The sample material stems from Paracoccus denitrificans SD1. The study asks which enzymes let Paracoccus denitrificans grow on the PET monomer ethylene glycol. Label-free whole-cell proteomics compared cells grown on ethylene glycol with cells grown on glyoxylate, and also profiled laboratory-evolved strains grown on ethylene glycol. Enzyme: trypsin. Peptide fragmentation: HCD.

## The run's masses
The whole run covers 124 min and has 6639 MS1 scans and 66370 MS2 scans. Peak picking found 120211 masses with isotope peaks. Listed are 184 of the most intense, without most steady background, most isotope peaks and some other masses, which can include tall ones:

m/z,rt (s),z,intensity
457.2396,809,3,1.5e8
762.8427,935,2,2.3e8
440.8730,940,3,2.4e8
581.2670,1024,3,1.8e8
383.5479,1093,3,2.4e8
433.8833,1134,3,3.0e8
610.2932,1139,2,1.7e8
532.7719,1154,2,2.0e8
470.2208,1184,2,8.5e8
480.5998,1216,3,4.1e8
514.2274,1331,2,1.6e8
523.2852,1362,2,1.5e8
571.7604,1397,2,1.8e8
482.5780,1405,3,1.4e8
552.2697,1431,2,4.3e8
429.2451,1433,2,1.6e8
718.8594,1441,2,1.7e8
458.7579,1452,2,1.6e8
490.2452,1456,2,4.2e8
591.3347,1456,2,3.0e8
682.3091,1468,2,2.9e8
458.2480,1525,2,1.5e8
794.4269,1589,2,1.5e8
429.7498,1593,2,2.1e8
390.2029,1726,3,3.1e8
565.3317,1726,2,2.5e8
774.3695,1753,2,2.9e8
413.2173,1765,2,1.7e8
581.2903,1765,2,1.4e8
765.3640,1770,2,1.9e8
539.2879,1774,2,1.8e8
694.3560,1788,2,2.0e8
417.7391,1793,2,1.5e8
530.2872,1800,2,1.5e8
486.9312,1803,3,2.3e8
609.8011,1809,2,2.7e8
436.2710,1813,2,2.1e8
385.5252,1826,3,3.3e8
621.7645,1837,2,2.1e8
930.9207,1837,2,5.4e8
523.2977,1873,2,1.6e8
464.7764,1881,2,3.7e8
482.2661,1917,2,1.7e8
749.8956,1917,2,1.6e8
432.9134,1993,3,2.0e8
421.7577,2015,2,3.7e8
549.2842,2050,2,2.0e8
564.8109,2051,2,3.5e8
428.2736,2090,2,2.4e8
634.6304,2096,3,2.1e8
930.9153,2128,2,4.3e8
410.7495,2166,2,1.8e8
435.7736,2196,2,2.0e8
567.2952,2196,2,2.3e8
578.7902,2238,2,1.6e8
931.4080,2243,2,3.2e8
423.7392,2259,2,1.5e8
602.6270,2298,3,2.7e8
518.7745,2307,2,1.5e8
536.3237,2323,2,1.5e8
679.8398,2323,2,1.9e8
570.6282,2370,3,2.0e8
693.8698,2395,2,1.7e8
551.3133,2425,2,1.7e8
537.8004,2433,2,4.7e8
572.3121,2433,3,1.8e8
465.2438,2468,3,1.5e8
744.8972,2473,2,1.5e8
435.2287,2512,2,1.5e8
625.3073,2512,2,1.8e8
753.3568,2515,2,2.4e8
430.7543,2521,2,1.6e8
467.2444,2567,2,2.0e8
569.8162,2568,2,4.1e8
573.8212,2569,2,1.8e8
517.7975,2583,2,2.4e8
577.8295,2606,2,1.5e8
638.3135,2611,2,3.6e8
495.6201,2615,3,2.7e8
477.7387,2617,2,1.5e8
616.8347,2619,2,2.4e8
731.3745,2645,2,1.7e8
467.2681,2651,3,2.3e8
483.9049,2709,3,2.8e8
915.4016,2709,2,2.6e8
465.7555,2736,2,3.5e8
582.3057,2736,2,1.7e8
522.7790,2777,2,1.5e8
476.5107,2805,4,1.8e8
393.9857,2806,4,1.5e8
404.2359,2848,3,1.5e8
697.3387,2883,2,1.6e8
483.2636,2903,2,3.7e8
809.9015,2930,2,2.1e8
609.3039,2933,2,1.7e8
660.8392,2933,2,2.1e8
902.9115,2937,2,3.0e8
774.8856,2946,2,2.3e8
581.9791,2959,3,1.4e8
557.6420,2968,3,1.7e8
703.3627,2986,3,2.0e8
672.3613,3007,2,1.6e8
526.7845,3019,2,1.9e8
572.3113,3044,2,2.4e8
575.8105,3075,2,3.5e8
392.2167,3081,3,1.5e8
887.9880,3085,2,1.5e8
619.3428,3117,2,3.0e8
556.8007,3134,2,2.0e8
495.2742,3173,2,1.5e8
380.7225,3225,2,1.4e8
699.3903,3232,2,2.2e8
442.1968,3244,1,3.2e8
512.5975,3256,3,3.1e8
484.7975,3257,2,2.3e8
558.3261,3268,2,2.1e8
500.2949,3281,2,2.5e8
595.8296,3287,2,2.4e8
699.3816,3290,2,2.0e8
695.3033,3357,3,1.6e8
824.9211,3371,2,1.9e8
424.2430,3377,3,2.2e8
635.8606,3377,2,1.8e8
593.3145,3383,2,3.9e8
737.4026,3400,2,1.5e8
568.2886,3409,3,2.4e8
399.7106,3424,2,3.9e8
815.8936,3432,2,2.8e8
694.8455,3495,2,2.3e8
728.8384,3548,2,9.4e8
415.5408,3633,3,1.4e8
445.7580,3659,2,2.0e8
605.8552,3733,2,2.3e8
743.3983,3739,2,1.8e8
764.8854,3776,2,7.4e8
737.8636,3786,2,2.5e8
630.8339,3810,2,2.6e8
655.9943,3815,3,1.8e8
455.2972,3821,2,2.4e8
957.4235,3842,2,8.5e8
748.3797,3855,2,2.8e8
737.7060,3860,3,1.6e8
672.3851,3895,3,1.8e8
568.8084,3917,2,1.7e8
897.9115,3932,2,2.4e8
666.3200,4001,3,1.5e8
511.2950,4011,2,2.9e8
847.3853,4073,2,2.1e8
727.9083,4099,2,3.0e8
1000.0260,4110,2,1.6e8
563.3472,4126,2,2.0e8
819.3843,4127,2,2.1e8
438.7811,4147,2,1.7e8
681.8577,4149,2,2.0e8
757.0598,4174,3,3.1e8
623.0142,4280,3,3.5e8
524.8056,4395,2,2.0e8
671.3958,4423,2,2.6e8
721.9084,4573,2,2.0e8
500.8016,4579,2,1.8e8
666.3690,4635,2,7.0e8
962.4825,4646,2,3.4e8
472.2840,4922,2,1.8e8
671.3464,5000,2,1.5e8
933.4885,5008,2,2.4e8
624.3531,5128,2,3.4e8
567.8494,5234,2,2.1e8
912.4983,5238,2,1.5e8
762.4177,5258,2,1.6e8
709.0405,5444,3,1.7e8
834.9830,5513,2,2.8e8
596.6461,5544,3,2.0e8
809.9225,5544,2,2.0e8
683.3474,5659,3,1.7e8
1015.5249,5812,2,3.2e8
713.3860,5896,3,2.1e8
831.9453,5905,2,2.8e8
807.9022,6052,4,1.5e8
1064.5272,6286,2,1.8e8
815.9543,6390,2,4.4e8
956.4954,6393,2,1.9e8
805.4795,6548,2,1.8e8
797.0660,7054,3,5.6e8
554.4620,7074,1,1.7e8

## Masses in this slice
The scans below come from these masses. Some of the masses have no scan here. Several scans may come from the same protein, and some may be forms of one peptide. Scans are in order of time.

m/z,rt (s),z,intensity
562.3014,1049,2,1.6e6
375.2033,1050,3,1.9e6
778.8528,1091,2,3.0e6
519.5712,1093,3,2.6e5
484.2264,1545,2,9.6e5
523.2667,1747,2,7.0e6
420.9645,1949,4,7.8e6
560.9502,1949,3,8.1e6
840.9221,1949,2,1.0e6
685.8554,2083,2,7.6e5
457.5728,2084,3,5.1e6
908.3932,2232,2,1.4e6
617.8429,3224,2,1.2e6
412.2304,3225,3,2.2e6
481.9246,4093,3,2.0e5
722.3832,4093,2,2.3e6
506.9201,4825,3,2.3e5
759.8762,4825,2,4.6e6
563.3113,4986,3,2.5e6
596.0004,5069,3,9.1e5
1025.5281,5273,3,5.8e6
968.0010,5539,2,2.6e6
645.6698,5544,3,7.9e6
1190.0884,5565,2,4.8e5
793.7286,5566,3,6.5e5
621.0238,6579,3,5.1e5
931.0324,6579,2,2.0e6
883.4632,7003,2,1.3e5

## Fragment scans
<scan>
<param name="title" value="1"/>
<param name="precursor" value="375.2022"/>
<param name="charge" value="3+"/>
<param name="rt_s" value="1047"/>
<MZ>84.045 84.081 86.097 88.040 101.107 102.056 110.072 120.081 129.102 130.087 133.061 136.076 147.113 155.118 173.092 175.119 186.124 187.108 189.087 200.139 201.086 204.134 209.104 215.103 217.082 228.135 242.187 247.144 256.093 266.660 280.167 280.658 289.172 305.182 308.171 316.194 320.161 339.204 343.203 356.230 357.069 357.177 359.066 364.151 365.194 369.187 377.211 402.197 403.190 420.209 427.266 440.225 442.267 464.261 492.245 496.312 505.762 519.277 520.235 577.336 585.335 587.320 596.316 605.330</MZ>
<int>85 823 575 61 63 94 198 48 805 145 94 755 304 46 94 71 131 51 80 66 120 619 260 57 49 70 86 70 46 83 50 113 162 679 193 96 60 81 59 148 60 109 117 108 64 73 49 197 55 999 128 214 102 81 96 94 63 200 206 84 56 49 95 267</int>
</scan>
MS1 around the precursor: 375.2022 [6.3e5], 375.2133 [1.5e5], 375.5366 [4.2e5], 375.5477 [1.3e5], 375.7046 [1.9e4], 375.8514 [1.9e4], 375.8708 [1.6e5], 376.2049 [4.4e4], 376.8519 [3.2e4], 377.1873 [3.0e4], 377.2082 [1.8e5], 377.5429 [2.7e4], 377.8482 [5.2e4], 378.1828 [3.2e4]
Peptide: LKAEYVDTGK
Chance of being right: 90%
Next best: none found
From: DSBA oxidoreductase (Pden_2095, A1B3U3)
Peak identities: {"84.045": "immonium E-H2O", "84.081": "immonium K-NH3", "86.097": "immonium L/I", "88.040": "immonium D", "101.107": "immonium K", "102.056": "immonium E", "129.102": "y1-H2O", "130.087": "y1-NH3", "136.076": "immonium Y", "147.113": "y1", "173.092": "internal-AE-CO", "186.124": "y2-H2O", "187.108": "y2-NH3", "189.087": "internal-DT-CO", "200.139": "internal-KA", "201.086": "internal-AE", "204.134": "y2", "215.103": "internal-VD", "217.082": "internal-DT", "242.187": "b2", "305.182": "y3", "364.151": "internal-AEY", "402.197": "y4-H2O", "420.209": "y4", "442.267": "b4", "492.245": "internal-KAEY", "505.762": "y9^2", "519.277": "y5", "577.336": "a5", "587.320": "b5-H2O", "605.330": "b5"}

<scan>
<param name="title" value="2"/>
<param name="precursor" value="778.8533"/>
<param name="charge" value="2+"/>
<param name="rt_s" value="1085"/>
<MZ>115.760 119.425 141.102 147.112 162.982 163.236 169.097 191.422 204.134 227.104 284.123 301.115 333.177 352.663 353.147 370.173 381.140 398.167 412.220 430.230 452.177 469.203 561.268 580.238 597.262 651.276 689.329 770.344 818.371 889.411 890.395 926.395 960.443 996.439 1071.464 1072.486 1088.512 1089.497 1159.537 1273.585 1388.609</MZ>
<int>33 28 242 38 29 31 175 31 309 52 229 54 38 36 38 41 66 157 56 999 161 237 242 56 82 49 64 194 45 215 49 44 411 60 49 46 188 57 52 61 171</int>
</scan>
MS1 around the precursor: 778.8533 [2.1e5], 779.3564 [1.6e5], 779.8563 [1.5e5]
Peptide: PADNAQAAEQMPEGK
Chance of being right: 99%
Next best: none found
From: DSBA oxidoreductase (Pden_2095, A1B3U3)
Peak identities: {"141.102": "a2", "147.112": "y1", "169.097": "b2", "204.134": "y2", "227.104": "internal-PE", "284.123": "b3", "301.115": "internal-ADN", "333.177": "y3", "370.173": "a4", "381.140": "b4-NH3", "398.167": "b4", "412.220": "y4-H2O", "430.230": "y4", "452.177": "b5-NH3", "469.203": "b5", "561.268": "y5", "580.238": "b6-NH3", "597.262": "b6", "651.276": "b7-NH3", "689.329": "y6", "770.344": "parent-NH3^2", "818.371": "y7", "889.411": "y8", "960.443": "y9", "996.439": "b10", "1088.512": "y10", "1159.537": "y11", "1273.585": "y12", "1388.609": "y13"}

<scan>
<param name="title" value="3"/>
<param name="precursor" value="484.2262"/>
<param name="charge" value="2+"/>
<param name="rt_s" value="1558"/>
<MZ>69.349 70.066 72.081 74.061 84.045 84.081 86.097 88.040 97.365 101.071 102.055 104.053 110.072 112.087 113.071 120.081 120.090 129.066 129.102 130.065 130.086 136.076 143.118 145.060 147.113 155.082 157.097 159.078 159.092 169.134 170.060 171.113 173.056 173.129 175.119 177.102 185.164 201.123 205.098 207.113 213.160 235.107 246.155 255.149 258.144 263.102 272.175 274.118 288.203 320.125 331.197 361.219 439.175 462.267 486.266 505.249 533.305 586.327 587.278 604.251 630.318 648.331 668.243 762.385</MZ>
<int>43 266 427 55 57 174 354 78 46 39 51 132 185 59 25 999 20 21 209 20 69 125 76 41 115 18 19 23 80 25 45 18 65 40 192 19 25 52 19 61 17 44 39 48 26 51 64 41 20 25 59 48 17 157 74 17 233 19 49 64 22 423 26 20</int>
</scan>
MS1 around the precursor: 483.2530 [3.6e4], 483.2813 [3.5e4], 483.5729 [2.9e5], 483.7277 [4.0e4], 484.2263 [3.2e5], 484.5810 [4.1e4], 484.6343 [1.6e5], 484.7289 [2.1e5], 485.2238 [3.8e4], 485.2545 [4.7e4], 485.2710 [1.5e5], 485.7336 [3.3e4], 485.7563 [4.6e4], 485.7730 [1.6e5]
Peptide: DGFDATSVR
Chance of being right: 99%
Next best: none found
From: Transcriptional regulator, TetR family (Pden_4630, A1BAZ9)
Peak identities: {"72.081": "immonium V", "74.061": "immonium T", "88.040": "a1", "112.087": "immonium R-NH3", "120.081": "immonium F", "145.060": "a2", "173.056": "b2", "175.119": "y1", "177.102": "internal-GF-CO", "205.098": "internal-GF", "235.107": "internal-FD-CO", "263.102": "internal-FD", "320.125": "b3", "361.219": "y3", "462.267": "y4", "533.305": "y5", "630.318": "y6-H2O", "648.331": "y6"}

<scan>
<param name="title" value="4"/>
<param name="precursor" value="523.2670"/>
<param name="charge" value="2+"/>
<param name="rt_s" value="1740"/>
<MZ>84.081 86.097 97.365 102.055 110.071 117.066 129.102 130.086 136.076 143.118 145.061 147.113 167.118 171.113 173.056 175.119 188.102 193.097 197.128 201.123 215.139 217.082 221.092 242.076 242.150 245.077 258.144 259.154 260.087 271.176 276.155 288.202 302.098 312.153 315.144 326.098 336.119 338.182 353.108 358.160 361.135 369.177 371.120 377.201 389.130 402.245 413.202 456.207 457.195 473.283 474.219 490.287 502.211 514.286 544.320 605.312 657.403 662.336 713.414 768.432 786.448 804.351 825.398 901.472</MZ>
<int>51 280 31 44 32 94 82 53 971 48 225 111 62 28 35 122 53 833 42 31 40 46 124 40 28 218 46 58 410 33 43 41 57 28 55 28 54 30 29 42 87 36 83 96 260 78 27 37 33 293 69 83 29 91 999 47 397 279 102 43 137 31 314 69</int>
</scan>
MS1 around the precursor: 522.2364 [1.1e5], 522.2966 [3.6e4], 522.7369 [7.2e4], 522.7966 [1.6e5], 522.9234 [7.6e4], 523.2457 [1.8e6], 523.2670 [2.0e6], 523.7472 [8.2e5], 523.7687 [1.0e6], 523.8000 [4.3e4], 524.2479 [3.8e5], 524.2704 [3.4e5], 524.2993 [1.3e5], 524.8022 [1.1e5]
Peptide: SGDEIAANLR
Chance of being right: 99%
Next best: none found
From: DSBA oxidoreductase (Pden_2095, A1B3U3)
Peak identities: {"86.097": "immonium L/I", "102.055": "immonium E", "117.066": "a2", "145.061": "b2", "173.056": "internal-GD", "175.119": "y1", "217.082": "internal-DE-CO", "242.076": "b3-H2O", "245.077": "internal-DE", "260.087": "b3", "271.176": "y2-NH3", "288.202": "y2", "302.098": "internal-GDE", "358.160": "internal-DEI", "361.135": "a4", "371.120": "b4-H2O", "389.130": "b4", "402.245": "y3", "473.283": "y4", "474.219": "a5", "502.211": "b5", "544.320": "y5", "657.403": "y6", "768.432": "y7-H2O", "786.448": "y7", "901.472": "y8"}
Probable co-eluting peptide: GYYGDLTEK, 2+, precursor 523.24. Ions: y1 147.113, b2 221.092, y2 276.155, y3 377.201, y4 490.287, y5 605.312, y6 662.336, y7 825.398

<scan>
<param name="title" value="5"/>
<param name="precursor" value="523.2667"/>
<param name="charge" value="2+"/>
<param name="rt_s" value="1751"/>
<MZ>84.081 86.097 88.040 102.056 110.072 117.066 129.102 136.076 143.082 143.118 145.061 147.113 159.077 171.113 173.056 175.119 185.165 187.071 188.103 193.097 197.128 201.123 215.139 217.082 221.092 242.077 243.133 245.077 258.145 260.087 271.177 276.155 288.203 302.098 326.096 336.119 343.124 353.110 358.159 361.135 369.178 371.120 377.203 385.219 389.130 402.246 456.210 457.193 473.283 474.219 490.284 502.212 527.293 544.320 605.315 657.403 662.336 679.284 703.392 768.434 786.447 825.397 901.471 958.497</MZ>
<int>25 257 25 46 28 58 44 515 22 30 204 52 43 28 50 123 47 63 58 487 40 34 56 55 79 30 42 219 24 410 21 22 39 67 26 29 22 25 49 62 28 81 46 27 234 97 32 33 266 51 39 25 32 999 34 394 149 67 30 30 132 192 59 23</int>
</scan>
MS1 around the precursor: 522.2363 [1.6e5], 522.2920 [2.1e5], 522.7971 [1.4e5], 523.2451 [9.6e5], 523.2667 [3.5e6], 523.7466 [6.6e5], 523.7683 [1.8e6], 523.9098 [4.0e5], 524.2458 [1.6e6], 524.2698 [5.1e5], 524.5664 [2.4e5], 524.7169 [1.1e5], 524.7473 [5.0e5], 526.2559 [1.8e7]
Same precursor as scan 4 and at about the same time. The peaks in common include scan 4's y1, y2, y3, y4, y5, y6, y7 and y8.
Peptide: SGDEIAANLR
Chance of being right: 99%
Next best: none found
From: DSBA oxidoreductase (Pden_2095, A1B3U3)
Peak identities: {"86.097": "immonium L/I", "88.040": "immonium D", "102.056": "immonium E", "117.066": "a2", "143.082": "internal-AA", "145.061": "b2", "173.056": "internal-GD", "175.119": "y1", "215.139": "internal-EI-CO", "217.082": "internal-DE-CO", "242.077": "b3-H2O", "243.133": "internal-EI", "245.077": "internal-DE", "260.087": "b3", "271.177": "y2-NH3", "288.203": "y2", "302.098": "internal-GDE", "358.159": "internal-DEI", "361.135": "a4", "371.120": "b4-H2O", "385.219": "y3-NH3", "389.130": "b4", "402.246": "y3", "473.283": "y4", "474.219": "a5", "502.212": "b5", "527.293": "y5-NH3", "544.320": "y5", "657.403": "y6", "768.434": "y7-H2O", "786.447": "y7", "901.471": "y8", "958.497": "y9"}
Probable co-eluting peptide: GYYGDLTEK, 2+, precursor 523.24. Ions: y1 147.113, b2 221.092, y2 276.155, y3 377.203, y4 490.284, y5 605.315, y6 662.336, y7 825.397

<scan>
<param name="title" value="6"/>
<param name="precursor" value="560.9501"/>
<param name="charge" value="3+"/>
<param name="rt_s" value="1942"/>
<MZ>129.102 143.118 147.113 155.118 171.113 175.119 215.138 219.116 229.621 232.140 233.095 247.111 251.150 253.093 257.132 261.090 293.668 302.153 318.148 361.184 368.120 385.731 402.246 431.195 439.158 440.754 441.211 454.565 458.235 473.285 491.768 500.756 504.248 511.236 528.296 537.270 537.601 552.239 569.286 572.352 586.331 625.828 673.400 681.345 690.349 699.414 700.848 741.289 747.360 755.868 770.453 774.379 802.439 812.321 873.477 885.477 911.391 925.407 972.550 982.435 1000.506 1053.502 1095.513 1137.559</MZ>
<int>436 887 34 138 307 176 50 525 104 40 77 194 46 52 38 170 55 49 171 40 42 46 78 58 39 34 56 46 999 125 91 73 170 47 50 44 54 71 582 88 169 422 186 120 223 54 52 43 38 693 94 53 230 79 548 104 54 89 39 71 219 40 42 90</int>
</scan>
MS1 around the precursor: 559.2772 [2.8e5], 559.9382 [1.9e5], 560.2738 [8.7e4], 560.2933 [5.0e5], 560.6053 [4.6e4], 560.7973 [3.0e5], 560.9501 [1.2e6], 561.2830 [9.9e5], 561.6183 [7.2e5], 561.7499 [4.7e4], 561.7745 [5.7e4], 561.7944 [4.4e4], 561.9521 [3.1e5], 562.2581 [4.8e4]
Peptide: AVMEIHDDALKPGER
Chance of being right: 99%
Next best: none found
From: Adenine phosphoribosyltransferase (apt, A1B843)
Peak identities: {"143.118": "a2", "171.113": "b2", "175.119": "y1", "229.621": "y4^2", "233.095": "internal-ME-CO", "251.150": "internal-IH", "253.093": "internal-HD", "261.090": "internal-ME", "293.668": "y5^2", "302.153": "b3", "361.184": "y3", "368.120": "internal-HDD", "385.731": "y7^2", "431.195": "b4", "439.158": "internal-HDDA", "441.211": "y4-NH3", "458.235": "y4", "500.756": "y9^2", "504.248": "y13^3", "511.236": "internal-MEIH", "537.270": "y14^3", "537.601": "y14^3 iso1", "569.286": "y10^2", "586.331": "y5", "625.828": "y11^2", "681.345": "b6", "690.349": "y12^2", "699.414": "y6", "747.360": "y13-NH3^2", "755.868": "y13^2", "770.453": "y7", "885.477": "y8", "911.391": "b8", "982.435": "b9", "1000.506": "y9", "1095.513": "b10", "1137.559": "y10"}
Probable co-eluting peptide: M[+15.9949]VAETVAGLGR, 2+, precursor 560.29. Ions: y2 232.140, b2 247.111, b3 318.148, y4 402.246, y5 473.285, y6 572.352, y7 673.400, y8 802.439, y9 873.477, y10 972.550

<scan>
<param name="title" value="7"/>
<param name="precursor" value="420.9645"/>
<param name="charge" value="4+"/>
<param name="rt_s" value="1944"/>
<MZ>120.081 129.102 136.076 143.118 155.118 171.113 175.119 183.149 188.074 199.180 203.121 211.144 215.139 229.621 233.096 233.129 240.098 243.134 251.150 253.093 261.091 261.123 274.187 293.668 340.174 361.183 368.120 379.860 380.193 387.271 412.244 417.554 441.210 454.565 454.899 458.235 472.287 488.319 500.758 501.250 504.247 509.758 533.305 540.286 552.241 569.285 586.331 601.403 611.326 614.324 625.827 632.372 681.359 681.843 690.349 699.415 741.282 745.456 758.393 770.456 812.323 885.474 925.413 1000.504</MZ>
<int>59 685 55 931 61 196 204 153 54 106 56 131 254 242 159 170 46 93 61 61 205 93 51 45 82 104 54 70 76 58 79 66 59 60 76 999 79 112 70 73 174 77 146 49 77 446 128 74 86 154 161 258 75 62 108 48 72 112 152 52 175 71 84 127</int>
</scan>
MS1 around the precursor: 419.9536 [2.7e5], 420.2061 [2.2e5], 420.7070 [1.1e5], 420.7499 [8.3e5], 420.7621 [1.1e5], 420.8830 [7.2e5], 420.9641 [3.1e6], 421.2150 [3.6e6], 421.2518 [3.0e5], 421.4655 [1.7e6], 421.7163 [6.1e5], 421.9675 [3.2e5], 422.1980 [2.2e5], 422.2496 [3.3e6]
The same neutral mass as scan 6, in a different charge state and at about the same time. The peaks in common include that scan's y7, y8, y9, y9^2, y10^2, y11^2, y12^2 and y13^3.
Peptide: AVMEIHDDALKPGER
Chance of being right: 99%
Next best: none found
From: Adenine phosphoribosyltransferase (apt, A1B843)
Peak identities: {"143.118": "a2", "171.113": "b2", "175.119": "y1", "215.139": "internal-EI-CO", "229.621": "y4^2", "233.096": "internal-ME-CO", "243.134": "internal-EI", "251.150": "internal-IH", "253.093": "internal-HD", "261.091": "internal-ME", "293.668": "y5^2", "361.183": "y3", "368.120": "internal-HDD", "379.860": "y10^3", "380.193": "internal-EIH", "417.554": "y11^3", "441.210": "y4-NH3", "458.235": "y4", "500.758": "y9^2", "504.247": "y13^3", "569.285": "y10^2", "586.331": "y5", "625.827": "y11^2", "690.349": "y12^2", "699.415": "y6", "770.456": "y7", "885.474": "y8", "1000.504": "y9"}

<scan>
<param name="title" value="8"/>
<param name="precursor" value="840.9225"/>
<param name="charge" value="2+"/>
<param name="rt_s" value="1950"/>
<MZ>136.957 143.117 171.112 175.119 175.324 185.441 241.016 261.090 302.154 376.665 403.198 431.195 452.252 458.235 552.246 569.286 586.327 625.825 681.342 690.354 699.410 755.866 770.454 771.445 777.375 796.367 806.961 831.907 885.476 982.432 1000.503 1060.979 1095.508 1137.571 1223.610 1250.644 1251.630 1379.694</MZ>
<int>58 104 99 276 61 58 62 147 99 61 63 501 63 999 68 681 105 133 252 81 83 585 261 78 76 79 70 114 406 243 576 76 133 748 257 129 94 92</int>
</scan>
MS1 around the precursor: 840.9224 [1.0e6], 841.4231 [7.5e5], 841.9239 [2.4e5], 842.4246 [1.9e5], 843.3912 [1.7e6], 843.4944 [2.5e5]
Same neutral mass as scan 7, in a different charge state and at about the same time. The peaks in common include that scan's y5, y6, y7, y8, y9, y10^2, y11^2 and y12^2.
Peptide: AVMEIHDDALKPGER
Chance of being right: 99%
Next best: none found
From: Adenine phosphoribosyltransferase (apt, A1B843)
Peak identities: {"143.117": "a2", "171.112": "b2", "175.119": "y1", "261.090": "internal-ME", "302.154": "b3", "403.198": "a4", "431.195": "b4", "458.235": "y4", "569.286": "y10^2", "586.327": "y5", "625.825": "y11^2", "681.342": "b6", "690.354": "y12^2", "699.410": "y6", "755.866": "y13^2", "770.454": "y7", "796.367": "b7", "831.907": "parent-H2O^2", "885.476": "y8", "982.432": "b9", "1000.503": "y9", "1095.508": "b10", "1137.571": "y10", "1223.610": "b11", "1250.644": "y11", "1379.694": "y12"}

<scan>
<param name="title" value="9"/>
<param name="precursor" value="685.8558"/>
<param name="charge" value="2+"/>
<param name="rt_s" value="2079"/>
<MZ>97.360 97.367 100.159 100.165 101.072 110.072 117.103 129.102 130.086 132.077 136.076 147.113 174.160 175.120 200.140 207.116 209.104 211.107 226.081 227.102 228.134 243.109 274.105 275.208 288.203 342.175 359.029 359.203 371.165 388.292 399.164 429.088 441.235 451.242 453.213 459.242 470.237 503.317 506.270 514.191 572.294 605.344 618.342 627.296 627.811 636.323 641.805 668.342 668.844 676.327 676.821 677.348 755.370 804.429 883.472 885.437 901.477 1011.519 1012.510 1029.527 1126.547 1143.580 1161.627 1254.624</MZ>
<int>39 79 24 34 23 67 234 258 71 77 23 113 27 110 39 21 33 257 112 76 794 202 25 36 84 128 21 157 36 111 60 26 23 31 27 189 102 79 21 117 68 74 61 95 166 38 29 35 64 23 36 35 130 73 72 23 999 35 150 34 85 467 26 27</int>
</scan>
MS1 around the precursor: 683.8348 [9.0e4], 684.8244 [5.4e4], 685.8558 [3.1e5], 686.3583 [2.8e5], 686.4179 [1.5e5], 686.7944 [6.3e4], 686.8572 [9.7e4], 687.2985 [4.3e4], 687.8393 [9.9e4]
Peptide: VQNQPWDDLKK
Chance of being right: 99%
Next best: none found
From: DSBA oxidoreductase (Pden_2095, A1B3U3)
Peak identities: {"101.072": "immonium Q", "129.102": "y1-H2O", "130.086": "y1-NH3", "147.113": "y1", "200.140": "a2", "211.107": "b2-NH3", "228.134": "b2", "243.109": "internal-QN", "275.208": "y2", "342.175": "b3", "371.165": "internal-QNQ", "388.292": "y3", "399.164": "internal-PWD", "451.242": "y7^2", "453.213": "b4-NH3", "470.237": "b4", "503.317": "y4", "506.270": "y8-H2O^2", "514.191": "internal-PWDD", "572.294": "y9^2", "618.342": "y5", "627.811": "y10-NH3^2", "636.323": "y10^2", "677.348": "parent-NH3^2", "755.370": "internal-PWDDLK", "804.429": "y6", "883.472": "y7-H2O", "901.477": "y7", "1011.519": "y8-H2O", "1012.510": "y8-NH3", "1029.527": "y8", "1126.547": "y9-NH3", "1143.580": "y9", "1254.624": "y10-NH3"}

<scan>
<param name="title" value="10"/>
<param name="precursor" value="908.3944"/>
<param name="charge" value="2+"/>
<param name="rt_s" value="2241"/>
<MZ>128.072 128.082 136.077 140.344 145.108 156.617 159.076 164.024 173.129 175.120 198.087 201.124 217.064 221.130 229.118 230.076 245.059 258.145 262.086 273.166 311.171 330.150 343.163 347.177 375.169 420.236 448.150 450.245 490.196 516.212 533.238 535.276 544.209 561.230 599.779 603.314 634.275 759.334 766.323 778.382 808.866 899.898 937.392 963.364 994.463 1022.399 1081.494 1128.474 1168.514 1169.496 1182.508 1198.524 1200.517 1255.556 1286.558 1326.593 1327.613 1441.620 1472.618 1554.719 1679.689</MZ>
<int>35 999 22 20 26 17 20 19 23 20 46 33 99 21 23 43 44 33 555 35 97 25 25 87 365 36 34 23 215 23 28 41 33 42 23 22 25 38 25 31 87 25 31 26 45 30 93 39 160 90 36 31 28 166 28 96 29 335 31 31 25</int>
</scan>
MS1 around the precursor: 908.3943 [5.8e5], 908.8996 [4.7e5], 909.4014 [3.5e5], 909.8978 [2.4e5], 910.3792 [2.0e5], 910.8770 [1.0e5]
Peptide: RDCDAEEIYAATDTSR
Chance of being right: 25%
Next best: none found
From: Lipase/acylhydrolase, putative (Pden_1295, A1B1K6), if the peptide is right
Peak identities: {"136.077": "immonium Y", "175.120": "y1", "899.898": "parent-NH3^2", "1255.556": "y11", "1326.593": "y12", "1441.620": "y13"}

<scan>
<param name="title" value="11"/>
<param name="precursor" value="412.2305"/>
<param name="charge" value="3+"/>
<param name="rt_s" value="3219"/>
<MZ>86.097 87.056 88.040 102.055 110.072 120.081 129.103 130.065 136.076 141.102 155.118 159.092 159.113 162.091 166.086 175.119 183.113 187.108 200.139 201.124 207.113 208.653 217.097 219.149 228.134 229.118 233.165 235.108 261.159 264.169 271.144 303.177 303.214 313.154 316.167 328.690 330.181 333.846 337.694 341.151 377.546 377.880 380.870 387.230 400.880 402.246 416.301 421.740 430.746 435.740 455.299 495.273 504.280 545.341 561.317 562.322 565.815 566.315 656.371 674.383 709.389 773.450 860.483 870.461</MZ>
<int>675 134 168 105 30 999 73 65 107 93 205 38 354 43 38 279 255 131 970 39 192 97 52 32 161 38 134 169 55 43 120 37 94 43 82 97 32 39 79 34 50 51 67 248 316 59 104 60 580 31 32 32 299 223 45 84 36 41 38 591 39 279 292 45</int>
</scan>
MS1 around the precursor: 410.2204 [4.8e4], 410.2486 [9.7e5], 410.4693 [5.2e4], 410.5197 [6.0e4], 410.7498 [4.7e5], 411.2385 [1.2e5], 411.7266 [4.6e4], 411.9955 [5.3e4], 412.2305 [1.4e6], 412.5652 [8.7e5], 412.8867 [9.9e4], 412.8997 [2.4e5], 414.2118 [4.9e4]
Peptide: NLFSVEELKR
Chance of being right: 99%
Next best: none found
From: Transcriptional regulator, TetR family (Pden_4630, A1BAZ9)
Peak identities: {"86.097": "immonium L/I", "87.056": "a1", "102.055": "immonium E", "120.081": "immonium F", "159.113": "internal-SV-CO", "175.119": "y1", "187.108": "internal-SV", "200.139": "a2", "201.124": "internal-VE-CO", "207.113": "internal-FS-CO", "208.653": "y3^2", "217.097": "internal-FS-H2O", "228.134": "b2", "229.118": "internal-VE", "233.165": "internal-LF-CO", "235.108": "internal-FS", "261.159": "internal-LF", "264.169": "y4-H2O^2", "303.214": "y2", "328.690": "y5-H2O^2", "337.694": "y5^2", "387.230": "y6^2", "416.301": "y3", "421.740": "y7-H2O^2", "430.746": "y7^2", "495.273": "y8-H2O^2", "504.280": "y8^2", "545.341": "y4", "656.371": "y5-H2O", "674.383": "y5", "773.450": "y6", "860.483": "y7"}

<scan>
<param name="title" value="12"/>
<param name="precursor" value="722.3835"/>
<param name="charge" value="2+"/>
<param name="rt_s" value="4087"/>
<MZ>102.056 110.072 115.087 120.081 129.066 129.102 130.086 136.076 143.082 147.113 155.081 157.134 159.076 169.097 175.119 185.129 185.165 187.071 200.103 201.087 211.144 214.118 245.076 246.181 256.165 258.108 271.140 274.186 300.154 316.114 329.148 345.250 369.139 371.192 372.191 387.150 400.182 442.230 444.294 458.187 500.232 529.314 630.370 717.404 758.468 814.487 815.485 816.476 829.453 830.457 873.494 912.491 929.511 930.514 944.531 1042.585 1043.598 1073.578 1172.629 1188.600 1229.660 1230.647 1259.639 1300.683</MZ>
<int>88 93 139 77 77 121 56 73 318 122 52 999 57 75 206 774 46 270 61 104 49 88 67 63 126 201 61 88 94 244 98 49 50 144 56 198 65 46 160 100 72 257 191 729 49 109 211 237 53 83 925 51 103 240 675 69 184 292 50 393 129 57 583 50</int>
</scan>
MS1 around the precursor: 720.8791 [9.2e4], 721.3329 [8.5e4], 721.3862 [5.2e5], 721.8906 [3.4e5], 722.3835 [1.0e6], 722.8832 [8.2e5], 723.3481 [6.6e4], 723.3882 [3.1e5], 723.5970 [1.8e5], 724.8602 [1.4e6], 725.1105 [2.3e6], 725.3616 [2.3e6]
Peptide: AIADEAGVSWGLVR
Chance of being right: 99%
Next best: none found
From: Transcriptional regulator, TetR family (Pden_4630, A1BAZ9)
Peak identities: {"102.056": "immonium E", "129.066": "internal-AG", "157.134": "a2", "159.076": "internal-AD-CO", "175.119": "y1", "185.129": "b2", "187.071": "internal-AD", "201.087": "internal-EA", "245.076": "internal-DE", "256.165": "b3", "258.108": "internal-EAG", "274.186": "y2", "300.154": "internal-IAD", "316.114": "internal-ADE", "371.192": "b4", "387.150": "internal-ADEA", "444.294": "y4", "500.232": "b5", "630.370": "y5", "717.404": "y6", "816.476": "y7", "873.494": "y8", "944.531": "y9", "1073.578": "y10", "1188.600": "y11", "1259.639": "y12"}

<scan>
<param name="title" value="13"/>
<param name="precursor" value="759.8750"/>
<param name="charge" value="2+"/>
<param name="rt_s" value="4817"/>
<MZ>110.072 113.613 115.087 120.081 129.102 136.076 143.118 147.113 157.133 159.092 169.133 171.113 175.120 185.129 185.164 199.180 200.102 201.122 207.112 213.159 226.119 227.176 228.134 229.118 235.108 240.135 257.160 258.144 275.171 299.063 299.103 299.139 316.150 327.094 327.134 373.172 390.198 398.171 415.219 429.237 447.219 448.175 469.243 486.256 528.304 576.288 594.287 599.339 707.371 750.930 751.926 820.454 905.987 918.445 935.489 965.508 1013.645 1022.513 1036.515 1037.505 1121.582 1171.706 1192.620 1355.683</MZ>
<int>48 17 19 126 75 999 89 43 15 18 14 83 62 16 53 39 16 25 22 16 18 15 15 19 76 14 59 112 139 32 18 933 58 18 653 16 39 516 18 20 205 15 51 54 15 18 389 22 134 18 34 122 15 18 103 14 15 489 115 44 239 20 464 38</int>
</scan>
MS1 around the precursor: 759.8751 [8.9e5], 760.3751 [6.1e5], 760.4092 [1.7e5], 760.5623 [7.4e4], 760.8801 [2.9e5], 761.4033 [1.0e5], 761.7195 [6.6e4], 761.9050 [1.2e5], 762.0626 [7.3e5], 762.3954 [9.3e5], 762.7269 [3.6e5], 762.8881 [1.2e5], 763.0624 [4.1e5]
Peptide: YYAVSDLIFGDQK
Chance of being right: 99%
Next best: none found
From: DSBA oxidoreductase (Pden_2095, A1B3U3)
Peak identities: {"120.081": "immonium F", "129.102": "y1-H2O", "136.076": "immonium Y", "143.118": "internal-AV-CO", "147.113": "y1", "171.113": "internal-AV", "199.180": "internal-LI-CO", "201.122": "internal-DL-CO", "207.112": "internal-YA-CO", "227.176": "internal-LI", "229.118": "internal-DL", "235.108": "internal-YA", "257.160": "y2-H2O", "258.144": "y2-NH3", "275.171": "y2", "299.139": "a2", "316.150": "internal-SDL", "327.134": "b2", "373.172": "y3-NH3", "390.198": "y3", "398.171": "b3", "415.219": "internal-VSDL", "429.237": "internal-SDLI", "447.219": "y4", "594.287": "y5", "707.371": "y6", "820.454": "y7", "935.489": "y8", "1022.513": "y9", "1121.582": "y10", "1192.620": "y11", "1355.683": "y12"}

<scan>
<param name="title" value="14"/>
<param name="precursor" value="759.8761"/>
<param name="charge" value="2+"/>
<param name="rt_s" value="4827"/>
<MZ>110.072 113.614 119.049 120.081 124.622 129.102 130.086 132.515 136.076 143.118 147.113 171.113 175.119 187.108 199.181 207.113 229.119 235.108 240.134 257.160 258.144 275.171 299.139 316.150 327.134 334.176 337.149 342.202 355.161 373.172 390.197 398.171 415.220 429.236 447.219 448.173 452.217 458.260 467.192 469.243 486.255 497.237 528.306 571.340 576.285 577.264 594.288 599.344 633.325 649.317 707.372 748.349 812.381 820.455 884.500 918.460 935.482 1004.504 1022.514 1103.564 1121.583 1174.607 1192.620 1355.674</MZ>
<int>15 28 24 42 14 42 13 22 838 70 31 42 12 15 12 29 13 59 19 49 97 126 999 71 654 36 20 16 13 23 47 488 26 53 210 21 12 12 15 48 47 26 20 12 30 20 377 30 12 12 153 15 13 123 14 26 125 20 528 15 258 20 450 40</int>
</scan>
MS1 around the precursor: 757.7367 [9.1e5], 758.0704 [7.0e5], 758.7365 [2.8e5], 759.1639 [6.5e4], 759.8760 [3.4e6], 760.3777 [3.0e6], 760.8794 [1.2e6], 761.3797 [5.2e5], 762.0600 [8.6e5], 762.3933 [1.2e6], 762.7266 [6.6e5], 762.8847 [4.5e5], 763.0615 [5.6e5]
The same precursor as scan 13 and at about the same time. Recurring here: that scan's y5, y6, y7, y8, y9, y10, y11 and y12.
Peptide: YYAVSDLIFGDQK
Chance of being right: 99%
Next best: none found
From: DSBA oxidoreductase (Pden_2095, A1B3U3)
Peak identities: {"120.081": "immonium F", "129.102": "y1-H2O", "130.086": "y1-NH3", "136.076": "immonium Y", "143.118": "internal-AV-CO", "147.113": "y1", "171.113": "internal-AV", "187.108": "internal-VS", "207.113": "internal-YA-CO", "229.119": "internal-DL", "235.108": "internal-YA", "257.160": "y2-H2O", "258.144": "y2-NH3", "275.171": "y2", "299.139": "a2", "316.150": "internal-SDL", "327.134": "b2", "334.176": "internal-YAV", "342.202": "internal-DLI", "373.172": "y3-NH3", "390.197": "y3", "398.171": "b3", "415.220": "internal-VSDL", "429.236": "internal-SDLI", "447.219": "y4", "469.243": "a4", "497.237": "b4", "577.264": "y5-NH3", "594.288": "y5", "707.372": "y6", "812.381": "b7", "820.455": "y7", "918.460": "y8-NH3", "935.482": "y8", "1004.504": "y9-H2O", "1022.514": "y9", "1103.564": "y10-H2O", "1121.583": "y10", "1174.607": "y11-H2O", "1192.620": "y11", "1355.674": "y12"}

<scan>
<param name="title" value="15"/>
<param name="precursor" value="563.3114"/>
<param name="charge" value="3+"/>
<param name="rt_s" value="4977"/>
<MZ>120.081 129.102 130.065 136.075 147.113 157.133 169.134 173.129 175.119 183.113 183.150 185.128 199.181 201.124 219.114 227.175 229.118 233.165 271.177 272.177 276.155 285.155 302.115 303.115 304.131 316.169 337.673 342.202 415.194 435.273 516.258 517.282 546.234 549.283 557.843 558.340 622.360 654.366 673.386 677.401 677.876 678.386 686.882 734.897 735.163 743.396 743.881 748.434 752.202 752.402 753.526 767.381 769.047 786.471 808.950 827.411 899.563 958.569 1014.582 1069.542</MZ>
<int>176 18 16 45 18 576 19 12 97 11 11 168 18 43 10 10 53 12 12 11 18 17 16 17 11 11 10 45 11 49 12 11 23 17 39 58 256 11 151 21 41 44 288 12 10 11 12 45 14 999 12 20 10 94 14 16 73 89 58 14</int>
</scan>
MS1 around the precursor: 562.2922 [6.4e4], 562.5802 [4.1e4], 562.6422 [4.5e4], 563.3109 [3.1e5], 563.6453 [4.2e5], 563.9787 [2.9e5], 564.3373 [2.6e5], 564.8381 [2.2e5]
Peptide: AIMEERPIALEFLR
Chance of being right: 99%
Next best: none found
From: Transcriptional regulator, TetR family (Pden_4630, A1BAZ9)
Peak identities: {"120.081": "immonium F", "157.133": "a2", "175.119": "y1", "185.128": "b2", "271.177": "y2-NH3", "316.169": "b3", "415.194": "internal-EER", "435.273": "y3", "546.234": "internal-MEER", "557.843": "y9^2", "622.360": "y10^2", "677.401": "y5", "677.876": "y11-H2O^2", "686.882": "y11^2", "743.396": "y12-H2O^2", "743.881": "y12-NH3^2", "748.434": "y6", "752.402": "y12^2", "808.950": "y13^2", "827.411": "b7", "958.569": "y8"}

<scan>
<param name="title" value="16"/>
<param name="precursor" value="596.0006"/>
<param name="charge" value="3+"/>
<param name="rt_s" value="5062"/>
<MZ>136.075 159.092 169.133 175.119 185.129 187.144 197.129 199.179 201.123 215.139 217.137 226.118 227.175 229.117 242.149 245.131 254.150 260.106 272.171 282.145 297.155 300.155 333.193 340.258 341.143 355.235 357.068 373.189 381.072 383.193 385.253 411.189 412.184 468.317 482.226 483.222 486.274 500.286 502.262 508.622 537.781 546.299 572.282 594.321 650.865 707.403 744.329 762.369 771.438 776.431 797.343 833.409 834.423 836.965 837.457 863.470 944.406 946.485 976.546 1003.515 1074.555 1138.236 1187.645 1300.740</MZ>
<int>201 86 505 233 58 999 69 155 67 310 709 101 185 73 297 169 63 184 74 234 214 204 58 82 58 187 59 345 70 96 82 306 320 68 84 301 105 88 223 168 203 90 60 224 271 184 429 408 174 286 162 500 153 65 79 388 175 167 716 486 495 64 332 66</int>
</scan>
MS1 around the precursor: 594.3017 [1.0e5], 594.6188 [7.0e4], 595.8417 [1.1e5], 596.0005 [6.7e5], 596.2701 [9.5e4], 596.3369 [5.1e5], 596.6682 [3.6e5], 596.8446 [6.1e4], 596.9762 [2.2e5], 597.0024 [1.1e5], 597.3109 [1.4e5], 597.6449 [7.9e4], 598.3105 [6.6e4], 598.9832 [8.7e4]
Peptide: IMQLILAGLASEEGGKR
Chance of being right: 99%
Next best: none found
From: Transcriptional regulator, TetR family (Pden_4630, A1BAZ9)
Peak identities: {"175.119": "y1", "217.137": "a2", "242.149": "internal-LAG", "245.131": "b2", "340.258": "internal-LIL", "355.235": "internal-QLI", "373.189": "b3", "468.317": "internal-QLIL", "486.274": "b4", "502.262": "y10^2", "537.781": "y11^2", "546.299": "y5", "594.321": "y12^2", "650.865": "y13^2", "707.403": "y14^2", "762.369": "y7", "771.438": "y15^2", "833.409": "y8", "836.965": "y16^2", "946.485": "y9", "1003.515": "y10", "1074.555": "y11", "1187.645": "y12"}

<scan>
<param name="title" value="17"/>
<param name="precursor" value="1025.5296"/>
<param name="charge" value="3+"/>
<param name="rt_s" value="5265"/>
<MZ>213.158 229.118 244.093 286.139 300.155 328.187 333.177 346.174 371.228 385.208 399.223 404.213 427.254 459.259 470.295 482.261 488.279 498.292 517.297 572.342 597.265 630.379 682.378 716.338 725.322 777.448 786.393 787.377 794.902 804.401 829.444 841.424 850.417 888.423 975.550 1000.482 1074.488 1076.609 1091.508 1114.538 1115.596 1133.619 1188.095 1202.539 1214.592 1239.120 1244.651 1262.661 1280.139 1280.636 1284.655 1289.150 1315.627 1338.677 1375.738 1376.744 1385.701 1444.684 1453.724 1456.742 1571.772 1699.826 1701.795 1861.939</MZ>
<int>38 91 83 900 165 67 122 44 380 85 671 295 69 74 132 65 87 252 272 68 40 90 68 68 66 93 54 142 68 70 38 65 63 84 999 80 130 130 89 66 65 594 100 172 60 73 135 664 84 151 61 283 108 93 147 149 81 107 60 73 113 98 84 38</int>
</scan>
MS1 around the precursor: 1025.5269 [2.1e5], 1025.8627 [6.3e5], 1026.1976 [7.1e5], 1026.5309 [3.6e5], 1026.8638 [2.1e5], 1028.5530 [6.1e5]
Peptide: VADLVTTFQTHATADQIEGTPTFIIAGEK
Chance of being right: 99%
Next best: none found
From: DSBA oxidoreductase (Pden_2095, A1B3U3)
Peak identities: {"213.158": "internal-LV", "229.118": "internal-DL", "244.093": "internal-DQ", "286.139": "b3", "300.155": "internal-ADL", "328.187": "internal-DLV", "333.177": "y3", "346.174": "internal-PTF", "371.228": "a4", "399.223": "b4", "404.213": "y4", "459.259": "internal-PTFI", "470.295": "a5", "488.279": "y9^2", "498.292": "b5", "517.297": "y5", "572.342": "internal-PTFII", "630.379": "y6", "682.378": "b7-H2O", "777.448": "y7", "786.393": "b15^2", "829.444": "b8-H2O", "850.417": "b16^2", "975.550": "y9", "1133.619": "y11", "1188.095": "y22^2", "1214.592": "b23-NH3^2", "1244.651": "y12-H2O", "1262.661": "y12", "1280.139": "y24-H2O^2", "1280.636": "y24-NH3^2", "1284.655": "b12", "1289.150": "y24^2", "1338.677": "y25^2", "1375.738": "y13", "1376.744": "y13 iso1", "1385.701": "b13", "1456.742": "b14", "1571.772": "b15", "1699.826": "b16", "1861.939": "y18"}

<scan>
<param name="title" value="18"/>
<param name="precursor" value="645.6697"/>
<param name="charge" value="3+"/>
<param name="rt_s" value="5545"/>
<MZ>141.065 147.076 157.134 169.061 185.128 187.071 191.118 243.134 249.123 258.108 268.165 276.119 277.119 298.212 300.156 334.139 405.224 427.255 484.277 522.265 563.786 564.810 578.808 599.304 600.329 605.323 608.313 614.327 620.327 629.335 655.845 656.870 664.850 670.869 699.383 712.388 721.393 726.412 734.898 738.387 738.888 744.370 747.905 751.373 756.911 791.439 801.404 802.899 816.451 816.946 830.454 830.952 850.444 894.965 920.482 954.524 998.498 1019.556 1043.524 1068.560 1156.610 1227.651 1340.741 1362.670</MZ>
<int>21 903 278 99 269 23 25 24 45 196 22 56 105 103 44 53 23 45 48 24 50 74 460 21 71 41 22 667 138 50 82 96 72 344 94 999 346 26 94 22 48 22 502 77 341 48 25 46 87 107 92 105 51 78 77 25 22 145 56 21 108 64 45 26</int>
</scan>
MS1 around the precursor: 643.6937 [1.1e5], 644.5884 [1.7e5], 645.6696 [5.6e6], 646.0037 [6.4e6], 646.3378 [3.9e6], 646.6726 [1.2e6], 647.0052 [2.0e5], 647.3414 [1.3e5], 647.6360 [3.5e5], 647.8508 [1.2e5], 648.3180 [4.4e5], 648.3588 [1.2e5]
Peptide: ALLEGLGHEVHALTAFEGA
Chance of being right: 99%
Next best: none found
From: Adenine phosphoribosyltransferase (apt, A1B843)
Peak identities: {"147.076": "y2", "157.134": "a2", "169.061": "internal-EG-H2O", "185.128": "b2", "187.071": "internal-EG", "243.134": "internal-LE", "249.123": "internal-FE-CO", "258.108": "y3-H2O", "276.119": "y3", "277.119": "internal-FE", "298.212": "b3", "300.156": "internal-LEG", "334.139": "internal-FEG", "427.255": "b4", "484.277": "b5", "578.808": "b11^2", "605.323": "b12-H2O^2", "614.327": "b12^2", "670.869": "b13^2", "712.388": "b14-H2O^2", "721.393": "b14^2", "747.905": "b15-H2O^2", "756.911": "b15^2", "791.439": "b8", "894.965": "b17^2", "920.482": "b9", "1019.556": "b10", "1156.610": "b11", "1227.651": "b12", "1340.741": "b13"}

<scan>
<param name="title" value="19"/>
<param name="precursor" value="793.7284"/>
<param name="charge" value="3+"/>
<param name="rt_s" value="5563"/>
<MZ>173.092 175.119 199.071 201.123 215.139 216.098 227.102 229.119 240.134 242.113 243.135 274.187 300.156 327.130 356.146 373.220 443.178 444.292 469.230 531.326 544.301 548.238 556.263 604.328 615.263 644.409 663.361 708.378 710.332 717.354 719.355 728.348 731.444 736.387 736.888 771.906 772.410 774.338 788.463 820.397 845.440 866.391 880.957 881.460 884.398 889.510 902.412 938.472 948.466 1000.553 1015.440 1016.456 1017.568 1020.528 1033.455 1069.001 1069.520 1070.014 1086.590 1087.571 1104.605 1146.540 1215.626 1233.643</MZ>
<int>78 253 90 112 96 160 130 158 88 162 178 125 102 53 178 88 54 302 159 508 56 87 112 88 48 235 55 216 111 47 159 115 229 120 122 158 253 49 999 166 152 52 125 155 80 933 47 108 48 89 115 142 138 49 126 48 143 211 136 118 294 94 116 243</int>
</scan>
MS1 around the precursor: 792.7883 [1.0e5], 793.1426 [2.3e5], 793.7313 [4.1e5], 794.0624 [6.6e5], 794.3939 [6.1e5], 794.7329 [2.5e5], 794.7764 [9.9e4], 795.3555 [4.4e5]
Peptide: ATSPEELSSMIESQTGSLSGIVR
Chance of being right: 99%
Next best: none found
From: Transcriptional regulator, TetR family (Pden_4630, A1BAZ9)
Peak identities: {"173.092": "b2", "175.119": "y1", "201.123": "internal-LS", "215.139": "internal-EL-CO", "216.098": "internal-SQ", "227.102": "internal-PE", "242.113": "b3-H2O", "243.135": "internal-EL", "274.187": "y2", "356.146": "internal-PEE", "443.178": "internal-SPEE", "444.292": "y4", "469.230": "internal-PEEL", "531.326": "y5", "556.263": "internal-PEELS", "615.263": "b6", "644.409": "y6", "710.332": "b7-H2O", "728.348": "b7", "731.444": "y7", "788.463": "y8", "884.398": "b9-H2O", "889.510": "y9", "902.412": "b9", "938.472": "y18-H2O^2", "1015.440": "b10-H2O", "1017.568": "y10", "1033.455": "b10", "1086.590": "y11-H2O", "1087.571": "y11-NH3", "1104.605": "y11", "1146.540": "b11", "1215.626": "y12-H2O", "1233.643": "y12"}

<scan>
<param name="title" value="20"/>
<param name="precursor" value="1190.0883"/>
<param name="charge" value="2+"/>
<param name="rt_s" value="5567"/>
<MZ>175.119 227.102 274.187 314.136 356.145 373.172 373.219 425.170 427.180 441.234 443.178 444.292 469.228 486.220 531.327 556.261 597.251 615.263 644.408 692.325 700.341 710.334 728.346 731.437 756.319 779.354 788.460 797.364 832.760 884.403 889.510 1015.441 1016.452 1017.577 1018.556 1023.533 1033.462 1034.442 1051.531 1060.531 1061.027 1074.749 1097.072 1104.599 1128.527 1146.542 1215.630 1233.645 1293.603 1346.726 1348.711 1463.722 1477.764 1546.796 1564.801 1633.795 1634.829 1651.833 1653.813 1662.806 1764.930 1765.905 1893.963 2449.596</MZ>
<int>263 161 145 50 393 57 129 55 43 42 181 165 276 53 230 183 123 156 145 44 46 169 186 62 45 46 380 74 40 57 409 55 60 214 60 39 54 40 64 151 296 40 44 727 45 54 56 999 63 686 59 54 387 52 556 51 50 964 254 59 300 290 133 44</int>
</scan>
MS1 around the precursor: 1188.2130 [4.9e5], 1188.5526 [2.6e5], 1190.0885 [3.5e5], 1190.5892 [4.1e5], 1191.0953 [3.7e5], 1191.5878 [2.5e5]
The same neutral mass as scan 19, in a different charge state and at about the same time. Shared peaks include scan 19's y5, y6, y7, y8, y9, y10, y11 and y12.
Peptide: ATSPEELSSMIESQTGSLSGIVR
Chance of being right: 99%
Next best: none found
From: Transcriptional regulator, TetR family (Pden_4630, A1BAZ9)
Peak identities: {"175.119": "y1", "227.102": "internal-PE", "274.187": "y2", "314.136": "internal-SPE", "356.145": "internal-PEE", "443.178": "internal-SPEE", "444.292": "y4", "469.228": "internal-PEEL", "486.220": "b5", "531.327": "y5", "556.261": "internal-PEELS", "597.251": "b6-H2O", "615.263": "b6", "644.408": "y6", "710.334": "b7-H2O", "728.346": "b7", "731.437": "y7", "788.460": "y8", "797.364": "b8-H2O", "884.403": "b9-H2O", "889.510": "y9", "1015.441": "b10-H2O", "1016.452": "b10-H2O iso1", "1017.577": "y10", "1033.462": "b10", "1051.531": "y20-H2O^2", "1060.531": "y20^2", "1061.027": "y20^2 iso1", "1104.599": "y11", "1128.527": "b11-H2O", "1146.542": "b11", "1215.630": "y12-H2O", "1233.645": "y12", "1346.726": "y13", "1477.764": "y14", "1546.796": "y15-H2O", "1564.801": "y15", "1651.833": "y16", "1764.930": "y17", "1893.963": "y18"}
Probable co-eluting peptide: EAAIDAFAQGLADYNLTQDPTR, 2+, precursor 1190.58. Ions: y3 373.219, y11 1293.603, y13 1463.722, y15 1662.806

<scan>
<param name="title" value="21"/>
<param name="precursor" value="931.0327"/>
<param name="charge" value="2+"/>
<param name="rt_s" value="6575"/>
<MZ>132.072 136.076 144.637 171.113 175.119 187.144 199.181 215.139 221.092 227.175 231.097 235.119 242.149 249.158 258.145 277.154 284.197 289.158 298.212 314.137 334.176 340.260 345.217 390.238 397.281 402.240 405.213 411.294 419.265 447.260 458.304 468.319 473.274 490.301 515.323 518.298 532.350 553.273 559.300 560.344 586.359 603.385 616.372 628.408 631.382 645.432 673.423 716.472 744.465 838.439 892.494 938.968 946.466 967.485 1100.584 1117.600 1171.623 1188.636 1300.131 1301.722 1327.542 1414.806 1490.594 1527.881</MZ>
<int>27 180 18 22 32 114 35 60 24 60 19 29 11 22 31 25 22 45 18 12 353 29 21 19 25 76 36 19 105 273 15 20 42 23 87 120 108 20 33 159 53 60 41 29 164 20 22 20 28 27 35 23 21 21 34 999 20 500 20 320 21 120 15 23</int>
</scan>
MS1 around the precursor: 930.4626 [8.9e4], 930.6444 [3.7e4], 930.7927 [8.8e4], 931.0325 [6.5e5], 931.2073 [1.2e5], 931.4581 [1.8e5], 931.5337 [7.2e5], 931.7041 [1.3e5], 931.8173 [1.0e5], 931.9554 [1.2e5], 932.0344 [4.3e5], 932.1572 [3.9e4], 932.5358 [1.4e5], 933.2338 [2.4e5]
Peptide: IGYLLLAPQFETLLNR
Chance of being right: 99%
Next best: none found
From: Transcriptional regulator, TetR family (Pden_4630, A1BAZ9)
Peak identities: {"136.076": "immonium Y", "171.113": "b2", "175.119": "y1", "187.144": "internal-TL-CO", "199.181": "internal-LL-CO", "215.139": "internal-TL", "221.092": "internal-GY", "227.175": "internal-LL", "231.097": "internal-ET", "249.158": "internal-YL-CO", "277.154": "internal-YL", "289.158": "y2", "298.212": "internal-LLA", "334.176": "b3", "340.260": "internal-LLL", "390.238": "internal-YLL", "411.294": "internal-LLLA", "419.265": "a4", "447.260": "b4", "532.350": "a5", "559.300": "y9^2", "560.344": "b5", "616.372": "y5", "645.432": "a6", "673.423": "b6", "716.472": "a7", "744.465": "b7", "892.494": "y7", "1117.600": "y9", "1188.636": "y10", "1301.722": "y11", "1414.806": "y12", "1527.881": "y13"}

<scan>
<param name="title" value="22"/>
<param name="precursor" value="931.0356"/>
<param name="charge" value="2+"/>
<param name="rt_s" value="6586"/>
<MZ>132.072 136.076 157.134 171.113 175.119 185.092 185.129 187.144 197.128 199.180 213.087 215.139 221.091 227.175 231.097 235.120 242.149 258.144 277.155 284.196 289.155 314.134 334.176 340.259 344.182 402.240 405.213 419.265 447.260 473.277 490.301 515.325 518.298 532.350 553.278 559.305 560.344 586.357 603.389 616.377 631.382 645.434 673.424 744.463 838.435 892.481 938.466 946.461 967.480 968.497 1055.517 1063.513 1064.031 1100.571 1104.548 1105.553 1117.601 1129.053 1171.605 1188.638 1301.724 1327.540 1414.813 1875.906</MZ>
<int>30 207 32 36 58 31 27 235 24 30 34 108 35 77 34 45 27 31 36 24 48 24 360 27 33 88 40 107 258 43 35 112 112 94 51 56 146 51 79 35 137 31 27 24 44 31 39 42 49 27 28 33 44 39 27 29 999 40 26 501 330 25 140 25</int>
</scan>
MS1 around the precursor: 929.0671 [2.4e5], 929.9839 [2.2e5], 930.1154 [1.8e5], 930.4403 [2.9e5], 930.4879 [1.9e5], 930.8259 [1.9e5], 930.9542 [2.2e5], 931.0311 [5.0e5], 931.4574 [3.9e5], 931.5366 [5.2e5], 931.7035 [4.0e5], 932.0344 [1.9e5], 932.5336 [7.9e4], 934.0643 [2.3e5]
Same precursor as scan 21 and at about the same time. Recurring here: scan 21's y1, y5, y7, y9, y9^2, y10, y11 and y12.
Peptide: IGYLLLAPQFETLLNR
Chance of being right: 99%
Next best: none found
From: Transcriptional regulator, TetR family (Pden_4630, A1BAZ9)
Peak identities: {"136.076": "immonium Y", "157.134": "internal-LA-CO", "171.113": "b2", "175.119": "y1", "185.129": "internal-LA", "187.144": "internal-TL-CO", "197.128": "internal-TL-H2O", "199.180": "internal-LL-CO", "213.087": "internal-ET-H2O", "215.139": "internal-TL", "221.091": "internal-GY", "227.175": "internal-LL", "231.097": "internal-ET", "277.155": "internal-YL", "334.176": "b3", "340.259": "internal-LLL", "344.182": "internal-ETL", "402.240": "y3", "419.265": "a4", "447.260": "b4", "515.325": "y4", "532.350": "a5", "559.305": "y9^2", "560.344": "b5", "616.377": "y5", "645.434": "a6", "673.424": "b6", "744.463": "b7", "892.481": "y7", "1100.571": "y9-NH3", "1117.601": "y9", "1171.605": "y10-NH3", "1188.638": "y10", "1301.724": "y11", "1414.813": "y12"}

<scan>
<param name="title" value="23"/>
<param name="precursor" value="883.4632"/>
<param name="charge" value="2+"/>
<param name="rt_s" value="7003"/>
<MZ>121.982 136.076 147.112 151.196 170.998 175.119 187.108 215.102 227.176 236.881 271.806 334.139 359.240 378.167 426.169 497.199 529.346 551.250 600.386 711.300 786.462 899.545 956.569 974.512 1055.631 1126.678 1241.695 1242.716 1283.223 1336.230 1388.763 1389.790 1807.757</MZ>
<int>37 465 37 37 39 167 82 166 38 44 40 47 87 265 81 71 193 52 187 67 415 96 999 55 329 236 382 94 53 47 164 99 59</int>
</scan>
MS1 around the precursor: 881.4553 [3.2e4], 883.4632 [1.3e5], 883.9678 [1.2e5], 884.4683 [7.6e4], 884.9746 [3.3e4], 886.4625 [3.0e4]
Peptide: DVYFDAVGLWAGILAR
Chance of being right: 99%
Next best: none found
From: DSBA oxidoreductase (Pden_2095, A1B3U3)
Peak identities: {"136.076": "immonium Y", "175.119": "y1", "187.108": "a2", "215.102": "b2", "227.176": "internal-IL", "334.139": "internal-FDA", "359.240": "y3", "378.167": "b3", "426.169": "internal-YFD", "497.199": "internal-YFDA", "529.346": "y5", "600.386": "y6", "711.300": "b6", "786.462": "y7", "899.545": "y8", "956.569": "y9", "1055.631": "y10", "1126.678": "y11", "1241.695": "y12", "1388.763": "y13"}

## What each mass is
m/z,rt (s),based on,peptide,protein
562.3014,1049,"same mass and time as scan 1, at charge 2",LKAEYVDTGK,DSBA oxidoreductase (A1B3U3)
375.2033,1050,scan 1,LKAEYVDTGK,DSBA oxidoreductase (A1B3U3)
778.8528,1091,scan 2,PADNAQAAEQMPEGK,DSBA oxidoreductase (A1B3U3)
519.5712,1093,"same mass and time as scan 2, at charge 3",PADNAQAAEQMPEGK,DSBA oxidoreductase (A1B3U3)
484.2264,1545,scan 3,DGFDATSVR,"Transcriptional regulator, TetR family (A1BAZ9)"
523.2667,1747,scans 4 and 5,SGDEIAANLR,DSBA oxidoreductase (A1B3U3)
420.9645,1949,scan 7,AVMEIHDDALKPGER,apt
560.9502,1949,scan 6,AVMEIHDDALKPGER,apt
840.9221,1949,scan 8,AVMEIHDDALKPGER,apt
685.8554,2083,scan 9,VQNQPWDDLKK,DSBA oxidoreductase (A1B3U3)
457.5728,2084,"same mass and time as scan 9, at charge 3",VQNQPWDDLKK,DSBA oxidoreductase (A1B3U3)
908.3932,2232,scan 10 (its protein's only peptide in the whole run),RDCDAEEIYAATDTSR (only a guess),"Lipase/acylhydrolase, putative (A1B1K6), if the peptide is right (rests on one peptide)"
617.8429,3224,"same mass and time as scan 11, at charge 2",NLFSVEELKR,"Transcriptional regulator, TetR family (A1BAZ9)"
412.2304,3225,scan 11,NLFSVEELKR,"Transcriptional regulator, TetR family (A1BAZ9)"
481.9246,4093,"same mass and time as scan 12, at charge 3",AIADEAGVSWGLVR,"Transcriptional regulator, TetR family (A1BAZ9)"
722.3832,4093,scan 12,AIADEAGVSWGLVR,"Transcriptional regulator, TetR family (A1BAZ9)"
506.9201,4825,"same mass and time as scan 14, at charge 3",YYAVSDLIFGDQK,DSBA oxidoreductase (A1B3U3)
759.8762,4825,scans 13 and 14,YYAVSDLIFGDQK,DSBA oxidoreductase (A1B3U3)
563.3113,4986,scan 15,AIMEERPIALEFLR,"Transcriptional regulator, TetR family (A1BAZ9)"
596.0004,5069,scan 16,IMQLILAGLASEEGGKR,"Transcriptional regulator, TetR family (A1BAZ9)"
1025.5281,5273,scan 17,VADLVTTFQTHATADQIEGTPTFIIAGEK,DSBA oxidoreductase (A1B3U3)
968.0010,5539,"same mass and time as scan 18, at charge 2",ALLEGLGHEVHALTAFEGA,apt
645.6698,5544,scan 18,ALLEGLGHEVHALTAFEGA,apt
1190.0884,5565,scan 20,ATSPEELSSMIESQTGSLSGIVR,"Transcriptional regulator, TetR family (A1BAZ9)"
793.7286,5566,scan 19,ATSPEELSSMIESQTGSLSGIVR,"Transcriptional regulator, TetR family (A1BAZ9)"
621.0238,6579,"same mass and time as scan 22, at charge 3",IGYLLLAPQFETLLNR,"Transcriptional regulator, TetR family (A1BAZ9)"
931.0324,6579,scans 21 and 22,IGYLLLAPQFETLLNR,"Transcriptional regulator, TetR family (A1BAZ9)"
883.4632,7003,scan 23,DVYFDAVGLWAGILAR,DSBA oxidoreductase (A1B3U3)

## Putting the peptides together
- Scans 1, 2, 4, 5, 9, 13, 14, 17 and 23: 7 peptides of DSBA oxidoreductase (Pden_2095, A1B3U3). These scans cover residues 30-44, 82-91, 98-113, 120-132, 139-148 and 171-210 of its 223 residues.
- Scans 3, 11, 12, 15, 16, 19, 20, 21 and 22: 7 peptides of Transcriptional regulator, TetR family (Pden_4630, A1BAZ9). These scans cover residues 28-50, 81-103, 108-121, 155-180 and 188-204 of its 206 residues.
- Scans 6, 7, 8 and 18: 2 peptides of Adenine phosphoribosyltransferase (apt, A1B843). These scans cover residues 111-125 and 169-187 of its 187 residues.